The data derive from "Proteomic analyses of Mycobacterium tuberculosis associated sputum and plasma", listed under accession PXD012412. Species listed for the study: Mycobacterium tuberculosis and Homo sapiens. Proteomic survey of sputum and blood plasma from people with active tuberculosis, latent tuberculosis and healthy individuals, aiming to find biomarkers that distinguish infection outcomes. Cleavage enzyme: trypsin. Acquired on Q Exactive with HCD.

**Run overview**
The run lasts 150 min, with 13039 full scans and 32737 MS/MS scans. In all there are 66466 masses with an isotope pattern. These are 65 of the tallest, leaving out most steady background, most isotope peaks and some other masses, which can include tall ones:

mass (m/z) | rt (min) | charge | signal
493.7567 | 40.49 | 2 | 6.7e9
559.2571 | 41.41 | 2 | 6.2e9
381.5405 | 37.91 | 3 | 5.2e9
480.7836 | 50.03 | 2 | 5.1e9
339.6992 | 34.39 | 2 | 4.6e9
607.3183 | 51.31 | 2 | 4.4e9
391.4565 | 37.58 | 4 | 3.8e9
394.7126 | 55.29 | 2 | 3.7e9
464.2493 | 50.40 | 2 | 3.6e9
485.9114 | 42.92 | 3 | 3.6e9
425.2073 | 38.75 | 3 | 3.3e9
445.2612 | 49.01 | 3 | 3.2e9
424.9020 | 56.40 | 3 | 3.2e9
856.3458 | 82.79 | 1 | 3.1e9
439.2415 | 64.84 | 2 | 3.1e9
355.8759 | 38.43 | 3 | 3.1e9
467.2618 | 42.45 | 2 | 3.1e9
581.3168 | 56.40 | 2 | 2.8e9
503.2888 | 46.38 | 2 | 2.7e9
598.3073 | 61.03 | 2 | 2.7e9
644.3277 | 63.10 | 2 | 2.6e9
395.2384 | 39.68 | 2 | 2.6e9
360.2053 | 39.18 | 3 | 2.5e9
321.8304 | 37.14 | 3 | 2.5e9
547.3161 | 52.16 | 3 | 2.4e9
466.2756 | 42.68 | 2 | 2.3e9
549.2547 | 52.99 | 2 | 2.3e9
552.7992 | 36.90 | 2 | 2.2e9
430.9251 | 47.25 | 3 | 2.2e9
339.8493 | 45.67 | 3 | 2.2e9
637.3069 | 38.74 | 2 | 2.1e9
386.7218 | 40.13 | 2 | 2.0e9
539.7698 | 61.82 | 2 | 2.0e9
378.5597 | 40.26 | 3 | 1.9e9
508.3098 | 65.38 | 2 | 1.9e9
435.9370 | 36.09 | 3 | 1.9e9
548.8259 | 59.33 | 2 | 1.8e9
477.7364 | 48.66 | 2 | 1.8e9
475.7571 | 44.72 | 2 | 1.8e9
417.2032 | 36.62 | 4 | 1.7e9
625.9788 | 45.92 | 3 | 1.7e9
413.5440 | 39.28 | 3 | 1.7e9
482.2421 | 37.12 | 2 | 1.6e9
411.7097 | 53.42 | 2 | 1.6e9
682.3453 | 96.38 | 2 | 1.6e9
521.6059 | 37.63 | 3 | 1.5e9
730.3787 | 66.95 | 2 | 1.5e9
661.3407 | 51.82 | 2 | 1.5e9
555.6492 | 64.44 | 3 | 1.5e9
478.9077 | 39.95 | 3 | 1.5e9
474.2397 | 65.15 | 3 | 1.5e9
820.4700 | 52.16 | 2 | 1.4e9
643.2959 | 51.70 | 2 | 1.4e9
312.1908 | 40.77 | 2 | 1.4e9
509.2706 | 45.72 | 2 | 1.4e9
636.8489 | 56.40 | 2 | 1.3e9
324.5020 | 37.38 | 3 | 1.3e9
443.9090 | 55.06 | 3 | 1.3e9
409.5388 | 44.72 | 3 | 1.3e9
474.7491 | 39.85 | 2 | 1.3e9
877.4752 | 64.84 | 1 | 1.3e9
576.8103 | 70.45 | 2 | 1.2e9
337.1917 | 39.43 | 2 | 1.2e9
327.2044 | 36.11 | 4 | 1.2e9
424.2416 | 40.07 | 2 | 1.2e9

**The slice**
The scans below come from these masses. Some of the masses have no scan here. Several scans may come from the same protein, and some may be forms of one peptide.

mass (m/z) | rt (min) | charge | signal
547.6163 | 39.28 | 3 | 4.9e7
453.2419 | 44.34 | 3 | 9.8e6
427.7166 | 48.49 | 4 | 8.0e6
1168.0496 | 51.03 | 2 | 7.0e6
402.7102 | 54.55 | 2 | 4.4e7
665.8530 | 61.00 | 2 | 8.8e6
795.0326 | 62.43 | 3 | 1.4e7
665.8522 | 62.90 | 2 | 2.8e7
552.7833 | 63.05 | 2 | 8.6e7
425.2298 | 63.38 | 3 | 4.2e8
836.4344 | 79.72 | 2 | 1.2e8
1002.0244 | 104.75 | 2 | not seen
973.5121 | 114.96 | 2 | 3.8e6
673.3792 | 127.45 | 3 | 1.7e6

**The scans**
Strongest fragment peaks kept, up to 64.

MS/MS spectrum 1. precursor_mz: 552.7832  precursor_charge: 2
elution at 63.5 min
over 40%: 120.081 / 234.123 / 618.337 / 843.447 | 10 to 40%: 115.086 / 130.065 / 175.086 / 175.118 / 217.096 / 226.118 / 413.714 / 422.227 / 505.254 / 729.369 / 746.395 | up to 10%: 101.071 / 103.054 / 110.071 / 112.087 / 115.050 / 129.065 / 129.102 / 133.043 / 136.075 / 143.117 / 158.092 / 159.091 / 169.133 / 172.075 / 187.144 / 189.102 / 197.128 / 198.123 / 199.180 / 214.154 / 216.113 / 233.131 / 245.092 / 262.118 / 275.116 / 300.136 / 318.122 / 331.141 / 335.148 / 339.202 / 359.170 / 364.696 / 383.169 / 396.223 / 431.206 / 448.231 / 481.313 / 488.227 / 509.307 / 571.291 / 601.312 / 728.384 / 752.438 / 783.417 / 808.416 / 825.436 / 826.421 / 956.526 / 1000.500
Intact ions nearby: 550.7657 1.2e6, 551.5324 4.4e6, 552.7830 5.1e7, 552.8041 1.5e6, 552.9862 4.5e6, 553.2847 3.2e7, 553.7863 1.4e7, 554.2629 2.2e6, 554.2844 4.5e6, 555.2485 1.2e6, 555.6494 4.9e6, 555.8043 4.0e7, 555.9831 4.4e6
Matched peaks:
* 175.118 = y1 +R
* 335.148 = y2 +C(cam)
* 448.231 = y3 +L
* 505.254 = y4 +G
* 618.337 = y5 +L
* 746.395 = y6 +Q
* 843.447 = y7 +P
* 422.227 = y7^2
* 262.118 = b2 +NF
* 359.170 = b3 +P
* 158.092 = y1-NH3
* 318.122 = y2-NH3
* 431.206 = y3-NH3
* 488.227 = y4-NH3
* 601.312 = y5-NH3
* 729.369 = y6-NH3
* 826.421 = y7-NH3
* 413.714 = y7-NH3^2
* 245.092 = b2-NH3
* 234.123 = a2
* 198.123 = internal-PQ-CO
* 226.118 = internal-PQ
* 331.141 = internal-GLC(cam)
* 339.202 = internal-PQL
* 396.223 = internal-PQLG
* 509.307 = internal-PQLGL
* 101.071 = imm. Q
* 112.087 = imm. R-NH3
* 120.081 = imm. F
* 133.043 = imm. C(cam)
Candidate: NFPQLGLC(cam)R, almost certain
From: WAP four-disulfide core domain protein 2 (WFDC2, Q14508)

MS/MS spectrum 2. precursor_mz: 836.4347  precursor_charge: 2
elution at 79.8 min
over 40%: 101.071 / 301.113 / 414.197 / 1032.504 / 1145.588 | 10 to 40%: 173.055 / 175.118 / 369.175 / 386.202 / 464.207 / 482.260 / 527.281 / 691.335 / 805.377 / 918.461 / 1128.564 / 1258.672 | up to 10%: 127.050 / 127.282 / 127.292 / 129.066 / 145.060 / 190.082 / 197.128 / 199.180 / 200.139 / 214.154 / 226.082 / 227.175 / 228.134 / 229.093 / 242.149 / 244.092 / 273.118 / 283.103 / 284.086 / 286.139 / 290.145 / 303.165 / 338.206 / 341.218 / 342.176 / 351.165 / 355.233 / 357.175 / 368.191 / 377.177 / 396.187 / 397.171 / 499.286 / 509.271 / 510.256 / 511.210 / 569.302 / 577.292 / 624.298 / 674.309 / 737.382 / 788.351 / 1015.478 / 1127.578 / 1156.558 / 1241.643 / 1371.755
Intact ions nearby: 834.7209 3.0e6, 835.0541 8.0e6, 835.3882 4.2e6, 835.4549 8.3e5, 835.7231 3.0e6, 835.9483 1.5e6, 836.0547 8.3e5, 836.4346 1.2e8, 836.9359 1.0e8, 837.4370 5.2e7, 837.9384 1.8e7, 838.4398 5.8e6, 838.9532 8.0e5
Matched peaks:
* 175.118 = y1 +R
* 290.145 = y2 +D
* 377.177 = y3 +S
* 464.207 = y4 +S
* 577.292 = y5 +I
* 691.335 = y6 +N
* 805.377 = y7 +N
* 918.461 = y8 +L
* 1032.504 = y9 +N
* 1145.588 = y10 +L
* 1258.672 = y11 +I
* 1371.755 = y12 +L
* 173.055 = b2 +GD
* 301.113 = b3 +Q
* 414.197 = b4 +L
* 527.281 = b5 +I
* 674.309 = y6-NH3
* 788.351 = y7-NH3
* 1015.478 = y9-NH3
* 1127.578 = y10-H2O
* 1128.564 = y10-NH3
* 1241.643 = y11-NH3
* 283.103 = b3-H2O
* 284.086 = b3-NH3
* 396.187 = b4-H2O
* 397.171 = b4-NH3
* 509.271 = b5-H2O
* 510.256 = b5-NH3
* 737.382 = b7-NH3
* 145.060 = a2
* 273.118 = a3
* 386.202 = a4
* 499.286 = a5
* 199.180 = internal-LI-CO
* 200.139 = internal-LN-CO
* 214.154 = internal-QL-CO
* 227.175 = internal-LI
* 228.134 = internal-LN
* 229.093 = internal-NN
* 242.149 = internal-QL
* 244.092 = internal-DQ
* 341.218 = internal-ILN
* 342.176 = internal-NLN
* 355.233 = internal-QLI
* 357.175 = internal-DQL
* 101.071 = imm. Q
Candidate: GDQLILNLNNISSDR, almost certain
From: BPI fold-containing family B member 1 (BPIFB1, Q8TDL5)

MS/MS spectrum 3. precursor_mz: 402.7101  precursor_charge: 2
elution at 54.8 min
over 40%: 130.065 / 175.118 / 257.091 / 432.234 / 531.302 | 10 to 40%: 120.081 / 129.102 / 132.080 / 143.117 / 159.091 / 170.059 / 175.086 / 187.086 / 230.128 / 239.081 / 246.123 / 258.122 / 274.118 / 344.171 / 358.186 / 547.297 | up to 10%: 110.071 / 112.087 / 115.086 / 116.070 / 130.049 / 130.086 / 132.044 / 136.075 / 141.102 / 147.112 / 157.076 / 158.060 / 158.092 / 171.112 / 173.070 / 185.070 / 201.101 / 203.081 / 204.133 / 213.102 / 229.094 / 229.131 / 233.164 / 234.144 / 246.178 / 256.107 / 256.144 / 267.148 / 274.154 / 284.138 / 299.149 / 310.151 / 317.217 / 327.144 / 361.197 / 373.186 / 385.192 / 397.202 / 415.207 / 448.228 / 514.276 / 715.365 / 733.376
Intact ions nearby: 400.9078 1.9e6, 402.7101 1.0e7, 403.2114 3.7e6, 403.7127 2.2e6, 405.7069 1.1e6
Matched peaks:
* 147.112 = y1 +K
* 204.133 = y2 +G
* 531.302 = y5 +RNG
* 274.118 = b2 +LC(cam)
* 129.102 = y1-H2O
* 130.086 = y1-NH3
* 514.276 = y5-NH3
* 256.107 = b2-H2O
* 246.123 = a2
* 229.094 = internal-NGG
* 385.192 = internal-RNGG
* 112.087 = imm. R-NH3
Candidate: LC(cam)RNGGK, more likely than not
From: Contactin-associated protein-like 4 (CNTNAP4, Q9C0A0), if the peptide is right

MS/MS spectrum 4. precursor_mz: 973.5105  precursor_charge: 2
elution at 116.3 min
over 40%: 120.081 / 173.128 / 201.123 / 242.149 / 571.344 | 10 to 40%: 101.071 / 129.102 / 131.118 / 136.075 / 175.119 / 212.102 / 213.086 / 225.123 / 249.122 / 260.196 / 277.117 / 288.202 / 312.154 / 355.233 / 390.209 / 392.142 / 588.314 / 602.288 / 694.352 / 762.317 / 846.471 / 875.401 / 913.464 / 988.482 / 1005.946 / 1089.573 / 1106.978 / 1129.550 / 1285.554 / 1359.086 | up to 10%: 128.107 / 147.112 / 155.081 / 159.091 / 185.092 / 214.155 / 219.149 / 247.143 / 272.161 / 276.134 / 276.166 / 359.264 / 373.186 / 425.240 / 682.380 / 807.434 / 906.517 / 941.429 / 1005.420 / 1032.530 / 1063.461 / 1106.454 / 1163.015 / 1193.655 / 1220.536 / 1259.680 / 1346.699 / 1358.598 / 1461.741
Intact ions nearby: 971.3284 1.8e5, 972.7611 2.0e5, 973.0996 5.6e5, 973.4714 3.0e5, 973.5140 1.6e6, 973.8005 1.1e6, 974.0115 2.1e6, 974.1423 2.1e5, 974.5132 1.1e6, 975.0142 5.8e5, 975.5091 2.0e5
Matched peaks:
* 147.112 = y1 +K
* 260.196 = y2 +L
* 359.264 = y3 +V
* 571.344 = y5 +PD
* 846.471 = y7 +FQ
* 1089.573 = y9 +GW
* 1259.680 = y11 +GI
* 1346.699 = y12 +S
* 242.149 = b2 +IQ
* 355.233 = b3 +L
* 129.102 = y1-H2O
* 682.380 = y6-NH3
* 225.123 = b2-NH3
* 214.155 = a2
* 312.154 = internal-PDV
* 373.186 = internal-FQP
* 425.240 = internal-PDVL
* 101.071 = imm. Q
* 120.081 = imm. F
* 159.091 = imm. W
Candidate: IQLMNSGIGWFQPDVLK, almost certain
From: BPI fold-containing family B member 1 (BPIFB1, Q8TDL5)

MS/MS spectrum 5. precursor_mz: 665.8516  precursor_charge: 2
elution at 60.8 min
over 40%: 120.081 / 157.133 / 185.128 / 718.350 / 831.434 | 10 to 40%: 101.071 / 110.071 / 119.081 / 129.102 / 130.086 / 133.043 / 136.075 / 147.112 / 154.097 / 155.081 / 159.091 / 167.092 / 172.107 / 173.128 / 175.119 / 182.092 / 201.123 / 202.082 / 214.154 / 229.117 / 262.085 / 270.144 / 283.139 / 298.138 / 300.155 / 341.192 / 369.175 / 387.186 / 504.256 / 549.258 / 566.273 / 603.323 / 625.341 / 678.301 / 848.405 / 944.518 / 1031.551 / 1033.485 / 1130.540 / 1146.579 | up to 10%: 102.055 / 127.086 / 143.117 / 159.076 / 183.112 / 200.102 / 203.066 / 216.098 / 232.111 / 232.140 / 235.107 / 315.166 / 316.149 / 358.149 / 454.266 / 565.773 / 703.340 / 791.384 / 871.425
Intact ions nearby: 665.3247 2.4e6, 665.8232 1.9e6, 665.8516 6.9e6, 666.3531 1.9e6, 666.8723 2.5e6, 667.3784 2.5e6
Matched peaks: nothing assigned
Candidate: no confident match

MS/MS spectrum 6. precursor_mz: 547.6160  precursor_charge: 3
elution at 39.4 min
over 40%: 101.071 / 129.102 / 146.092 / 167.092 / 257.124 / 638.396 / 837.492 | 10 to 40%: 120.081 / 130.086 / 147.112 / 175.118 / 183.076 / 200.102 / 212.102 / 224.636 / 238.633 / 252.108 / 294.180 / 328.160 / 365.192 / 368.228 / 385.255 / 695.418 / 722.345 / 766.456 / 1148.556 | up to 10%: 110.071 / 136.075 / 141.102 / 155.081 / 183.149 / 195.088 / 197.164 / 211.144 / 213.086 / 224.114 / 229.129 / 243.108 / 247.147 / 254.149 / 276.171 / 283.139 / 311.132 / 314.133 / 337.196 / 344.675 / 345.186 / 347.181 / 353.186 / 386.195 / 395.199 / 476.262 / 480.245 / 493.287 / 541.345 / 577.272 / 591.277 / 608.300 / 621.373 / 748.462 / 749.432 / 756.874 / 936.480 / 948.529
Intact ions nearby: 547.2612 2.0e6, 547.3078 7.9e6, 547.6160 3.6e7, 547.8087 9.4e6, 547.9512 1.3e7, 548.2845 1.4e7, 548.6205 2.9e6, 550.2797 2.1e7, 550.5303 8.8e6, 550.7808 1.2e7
Matched peaks:
* 147.112 = y1 +K
* 722.345 = b5
* 129.102 = y1-H2O
* 130.086 = y1-NH3
* 395.199 = y6-NH3^2
* 101.071 = imm. Q
* 110.071 = imm. H
* 136.075 = imm. Y
Candidate: RHQYHIRAYD(cam)PK, less likely; else RHQYH(cam)IRAYDPK, less likely
Localization is not certain.
From: Glutamine synthetase (GLUL, P15104), if the peptide is right

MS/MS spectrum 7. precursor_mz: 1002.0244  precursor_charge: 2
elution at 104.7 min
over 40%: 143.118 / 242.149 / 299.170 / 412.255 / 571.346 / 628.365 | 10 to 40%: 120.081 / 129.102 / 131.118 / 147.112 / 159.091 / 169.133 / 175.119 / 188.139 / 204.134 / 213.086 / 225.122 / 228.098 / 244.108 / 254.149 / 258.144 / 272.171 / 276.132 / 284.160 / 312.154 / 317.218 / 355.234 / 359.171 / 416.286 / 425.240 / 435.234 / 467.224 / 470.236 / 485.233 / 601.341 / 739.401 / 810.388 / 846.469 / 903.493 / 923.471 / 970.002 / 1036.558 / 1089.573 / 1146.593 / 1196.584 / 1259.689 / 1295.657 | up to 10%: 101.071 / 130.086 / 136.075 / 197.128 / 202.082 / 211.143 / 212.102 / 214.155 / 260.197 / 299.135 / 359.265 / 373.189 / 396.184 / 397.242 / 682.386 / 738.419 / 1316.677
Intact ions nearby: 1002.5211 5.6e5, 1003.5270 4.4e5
Compared with scan 4, the neutral mass is about 57.03 Da heavier. Recurring here: that scan's b2, b3, y1, y2 and y3. Shifted by that mass: that scan's y5 to 628.365, y7 to 903.493, y9 to 1146.593.
Matched peaks:
* 147.112 = y1 +K
* 260.197 = y2 +L
* 359.265 = y3 +V
* 628.365 = y5 +PD(cam)
* 903.493 = y7 +FQ
* 1089.573 = y8 +W
* 1146.593 = y9 +G
* 242.149 = b2 +IQ
* 355.234 = b3 +L
* 129.102 = y1-H2O
* 130.086 = y1-NH3
* 738.419 = y6-H2O
* 739.401 = y6-NH3
* 225.122 = b2-NH3
* 214.155 = a2
* 258.144 = internal-SGI
* 373.189 = internal-QLM
* 101.071 = imm. Q
* 120.081 = imm. F
* 159.091 = imm. W
Candidate: IQLMNSGIGWFQPD(cam)VLK, more likely than not
From: BPI fold-containing family B member 1 (BPIFB1, Q8TDL5), if the peptide is right

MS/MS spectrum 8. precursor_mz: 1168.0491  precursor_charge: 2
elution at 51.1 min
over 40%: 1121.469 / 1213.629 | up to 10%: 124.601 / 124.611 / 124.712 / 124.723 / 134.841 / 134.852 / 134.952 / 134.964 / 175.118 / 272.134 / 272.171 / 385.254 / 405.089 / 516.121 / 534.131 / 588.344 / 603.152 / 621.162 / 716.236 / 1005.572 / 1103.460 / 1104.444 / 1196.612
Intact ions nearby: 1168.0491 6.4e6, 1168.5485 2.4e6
Matched peaks: nothing assigned
Candidate: unknown

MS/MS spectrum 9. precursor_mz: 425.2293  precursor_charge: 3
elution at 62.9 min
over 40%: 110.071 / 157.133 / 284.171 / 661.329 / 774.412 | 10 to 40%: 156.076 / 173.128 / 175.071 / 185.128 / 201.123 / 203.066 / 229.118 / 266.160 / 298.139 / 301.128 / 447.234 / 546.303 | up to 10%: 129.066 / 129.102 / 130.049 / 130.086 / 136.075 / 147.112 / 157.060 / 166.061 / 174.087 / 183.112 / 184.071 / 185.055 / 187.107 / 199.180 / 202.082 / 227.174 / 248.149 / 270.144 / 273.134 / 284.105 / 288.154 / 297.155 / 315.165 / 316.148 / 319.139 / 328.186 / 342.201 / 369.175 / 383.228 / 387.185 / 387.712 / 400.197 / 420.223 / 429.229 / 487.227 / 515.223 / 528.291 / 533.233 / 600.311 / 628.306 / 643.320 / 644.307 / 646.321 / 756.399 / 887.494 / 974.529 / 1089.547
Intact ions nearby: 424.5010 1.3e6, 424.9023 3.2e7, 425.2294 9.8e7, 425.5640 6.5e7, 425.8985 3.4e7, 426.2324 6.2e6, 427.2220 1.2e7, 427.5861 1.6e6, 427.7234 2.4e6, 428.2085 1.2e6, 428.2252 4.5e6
Matched peaks:
* 447.234 = y4
* 546.303 = y5 +V
* 774.412 = y7 +DL
* 387.712 = y7^2
* 887.494 = y8 +L
* 974.529 = y9 +S
* 229.118 = b2 +EV
* 387.185 = b4 +AS
* 429.229 = y4-H2O
* 528.291 = y5-H2O
* 756.399 = y7-H2O
* 369.175 = b4-H2O
* 201.123 = a2
Candidate: EVASLDLVSQGR, more likely than not; else EVASLLDVSQGR, less likely
The order of two neighbouring residues is in doubt.
From: Conserved protein (Rv3079c, I6XG43, Mycobacterium tuberculosis), if the peptide is right

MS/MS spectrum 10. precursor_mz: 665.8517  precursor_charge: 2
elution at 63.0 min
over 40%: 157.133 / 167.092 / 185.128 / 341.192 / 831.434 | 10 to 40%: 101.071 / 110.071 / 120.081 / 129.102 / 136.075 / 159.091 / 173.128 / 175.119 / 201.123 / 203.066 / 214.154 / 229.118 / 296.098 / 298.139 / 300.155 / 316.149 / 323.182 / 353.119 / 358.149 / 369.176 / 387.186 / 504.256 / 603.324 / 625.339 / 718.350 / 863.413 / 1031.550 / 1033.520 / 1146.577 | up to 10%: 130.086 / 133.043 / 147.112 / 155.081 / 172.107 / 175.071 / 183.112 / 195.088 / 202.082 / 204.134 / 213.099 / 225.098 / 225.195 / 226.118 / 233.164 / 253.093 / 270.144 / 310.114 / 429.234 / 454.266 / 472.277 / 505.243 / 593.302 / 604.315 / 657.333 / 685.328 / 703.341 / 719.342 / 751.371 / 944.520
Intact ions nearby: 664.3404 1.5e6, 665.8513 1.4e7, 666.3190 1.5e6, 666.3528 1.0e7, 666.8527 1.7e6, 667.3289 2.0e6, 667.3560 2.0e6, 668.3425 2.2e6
Matched peaks: nothing assigned
Candidate: no confident match

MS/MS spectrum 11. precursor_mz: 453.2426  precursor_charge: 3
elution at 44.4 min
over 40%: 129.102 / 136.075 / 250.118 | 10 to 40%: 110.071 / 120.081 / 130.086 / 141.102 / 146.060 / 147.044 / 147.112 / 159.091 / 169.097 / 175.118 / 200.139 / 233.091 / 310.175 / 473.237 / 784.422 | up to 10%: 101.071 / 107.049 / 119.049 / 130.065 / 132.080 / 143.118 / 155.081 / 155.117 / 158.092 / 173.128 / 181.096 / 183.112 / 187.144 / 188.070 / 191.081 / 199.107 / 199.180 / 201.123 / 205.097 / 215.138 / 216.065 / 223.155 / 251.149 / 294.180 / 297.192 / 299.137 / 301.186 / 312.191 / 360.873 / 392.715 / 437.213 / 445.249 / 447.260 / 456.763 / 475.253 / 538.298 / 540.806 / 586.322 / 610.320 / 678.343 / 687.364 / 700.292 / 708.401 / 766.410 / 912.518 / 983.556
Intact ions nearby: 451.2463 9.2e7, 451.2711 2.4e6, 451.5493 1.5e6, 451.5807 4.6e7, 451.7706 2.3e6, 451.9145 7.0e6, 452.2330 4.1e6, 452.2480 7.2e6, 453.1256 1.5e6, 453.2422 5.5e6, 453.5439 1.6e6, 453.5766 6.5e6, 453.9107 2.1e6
Matched peaks:
* 147.112 = y1 +K
* 310.175 = y2 +Y
* 473.237 = y3 +Y
* 586.322 = y4 +L
* 687.364 = y5 +T
* 784.422 = y6 +P
* 392.715 = y6^2
* 912.518 = y7 +K
* 456.763 = y7^2
* 983.556 = y8 +A
* 540.806 = y9^2 +P
* 360.873 = y9^3
* 129.102 = y1-H2O
* 130.086 = y1-NH3
* 766.410 = y6-H2O
* 250.118 = a2
* 294.180 = internal-PTL-H2O
* 297.192 = internal-PAK
* 312.191 = internal-PTL
* 475.253 = internal-PTLY
* 136.075 = imm. Y
Candidate: NYPAKPTLYYK, almost certain
From: Beta-2-glycoprotein 1 (APOH, P02749)

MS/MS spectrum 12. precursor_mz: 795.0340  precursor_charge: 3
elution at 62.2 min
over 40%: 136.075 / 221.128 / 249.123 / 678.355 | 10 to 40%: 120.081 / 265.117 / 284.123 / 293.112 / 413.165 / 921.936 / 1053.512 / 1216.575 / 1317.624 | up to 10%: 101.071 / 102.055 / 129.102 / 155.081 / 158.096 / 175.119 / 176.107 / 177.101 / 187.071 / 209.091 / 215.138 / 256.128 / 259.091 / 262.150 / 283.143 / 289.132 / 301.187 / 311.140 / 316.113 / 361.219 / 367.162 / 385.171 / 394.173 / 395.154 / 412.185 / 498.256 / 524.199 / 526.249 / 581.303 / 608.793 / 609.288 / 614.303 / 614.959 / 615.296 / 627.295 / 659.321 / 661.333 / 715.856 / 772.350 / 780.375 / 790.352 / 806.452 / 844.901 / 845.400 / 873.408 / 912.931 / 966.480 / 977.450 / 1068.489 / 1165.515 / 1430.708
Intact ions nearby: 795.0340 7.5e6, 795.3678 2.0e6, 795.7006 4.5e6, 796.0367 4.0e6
Matched peaks:
* 175.119 = y1 +R
* 262.150 = y2 +S
* 361.219 = y3 +V
* 581.303 = y5 +GY
* 678.355 = y6 +P
* 806.452 = y7 +K
* 966.480 = y8 +C(cam)
* 1053.512 = y9 +S
* 1216.575 = y10 +Y
* 608.793 = y10^2
* 1317.624 = y11 +T
* 659.321 = y11^2
* 1430.708 = y12 +I
* 715.856 = y12^2
* 780.375 = y13^2 +E
* 844.901 = y14^2 +E
* 873.408 = y15^2 +G
* 921.936 = y16^2 +P
* 249.123 = b2 +TF
* 412.185 = b3 +Y
* 661.333 = y6-NH3
* 912.931 = y16-H2O^2
* 977.450 = y17-H2O^2
* 394.173 = b3-H2O
* 221.128 = a2
* 155.081 = internal-PG
* 187.071 = internal-GE
* 215.138 = internal-IT
* 259.091 = internal-EE
* 265.117 = internal-TY
* 283.143 = internal-FY-CO
* 284.123 = internal-EPG
* 289.132 = internal-C(cam)K
* 293.112 = internal-YE
* 311.140 = internal-FY
* 316.113 = internal-GEE
* 413.165 = internal-EPGE
* 526.249 = internal-PGEEI
* 627.295 = internal-PGEEIT
* 102.055 = imm. E
* 120.081 = imm. F
* 136.075 = imm. Y
* 845.400 = y14^2 M+1
Candidate: TFYEPGEEITYSC(cam)KPGYVSR, almost certain
From: Beta-2-glycoprotein 1 (APOH, P02749)

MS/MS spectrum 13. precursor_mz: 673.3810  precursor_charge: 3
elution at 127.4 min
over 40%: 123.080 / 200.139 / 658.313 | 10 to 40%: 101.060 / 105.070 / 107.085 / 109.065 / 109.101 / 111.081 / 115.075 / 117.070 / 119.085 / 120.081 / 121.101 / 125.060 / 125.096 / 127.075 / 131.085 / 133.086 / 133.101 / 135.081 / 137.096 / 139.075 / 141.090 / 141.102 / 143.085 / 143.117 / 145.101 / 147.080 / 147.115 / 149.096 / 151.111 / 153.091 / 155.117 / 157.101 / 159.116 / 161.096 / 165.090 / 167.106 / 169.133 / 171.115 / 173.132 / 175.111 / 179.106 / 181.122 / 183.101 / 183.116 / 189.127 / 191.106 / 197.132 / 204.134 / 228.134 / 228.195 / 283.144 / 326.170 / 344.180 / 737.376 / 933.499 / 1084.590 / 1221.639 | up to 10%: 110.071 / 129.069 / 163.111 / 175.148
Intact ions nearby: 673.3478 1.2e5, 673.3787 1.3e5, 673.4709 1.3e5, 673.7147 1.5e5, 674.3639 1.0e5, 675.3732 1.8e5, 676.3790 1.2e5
Matched peaks:
* 147.115 = y1 +K
* 204.134 = y2 +G
* 658.313 = y6
* 1084.590 = y10
* 1221.639 = y11 +H
* 228.134 = b2 +NI
* 200.139 = a2
* 326.170 = internal-ITE-H2O
* 344.180 = internal-ITE
* 110.071 = imm. H
Candidate: NIITEIIHSILLPNQN(deam)GK, about even; else NIITEIIHSILLPN(deam)QNGK, less likely
Localization is not certain.
From: BPI fold-containing family B member 1 (BPIFB1, Q8TDL5), if the peptide is right

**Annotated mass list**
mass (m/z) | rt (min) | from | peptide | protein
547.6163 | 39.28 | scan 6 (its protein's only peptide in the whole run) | RHQYHIRAYD(cam)PK (only a guess) | GLUL, if the peptide is right (rests on one peptide)
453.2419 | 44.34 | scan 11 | NYPAKPTLYYK | APOH
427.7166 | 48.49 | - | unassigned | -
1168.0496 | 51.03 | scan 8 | unassigned | -
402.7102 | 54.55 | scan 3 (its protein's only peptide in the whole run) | LC(cam)RNGGK (uncertain) | CNTNAP4, if the peptide is right (rests on one peptide)
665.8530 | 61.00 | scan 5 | unassigned | -
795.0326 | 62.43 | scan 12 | TFYEPGEEITYSC(cam)KPGYVSR | APOH
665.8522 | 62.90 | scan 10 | unassigned | -
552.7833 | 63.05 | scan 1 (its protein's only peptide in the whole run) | NFPQLGLC(cam)R | WFDC2 (rests on one peptide)
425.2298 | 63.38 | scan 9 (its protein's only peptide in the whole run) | EVASLDLVSQGR (uncertain) | Conserved protein (I6XG43), if the peptide is right (rests on one peptide)
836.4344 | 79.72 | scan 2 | GDQLILNLNNISSDR | BPIFB1
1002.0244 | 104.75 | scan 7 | IQLMNSGIGWFQPD(cam)VLK (uncertain) | BPIFB1, if the peptide is right
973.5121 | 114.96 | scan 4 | IQLMNSGIGWFQPDVLK | BPIFB1
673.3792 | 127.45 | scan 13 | NIITEIIHSILLPNQN(deam)GK (only a guess) | BPIFB1, if the peptide is right

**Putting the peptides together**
- Scans 2 and 4: 2 peptides of BPI fold-containing family B member 1 (BPIFB1, Q8TDL5). These scans cover residues 392-423 of its 484 residues. Scans 7 and 13 may belong here too.
- Scans 11 and 12: 2 peptides of Beta-2-glycoprotein 1 (APOH, P02749). These scans cover residues 39-58 and 217-227 of its 345 residues.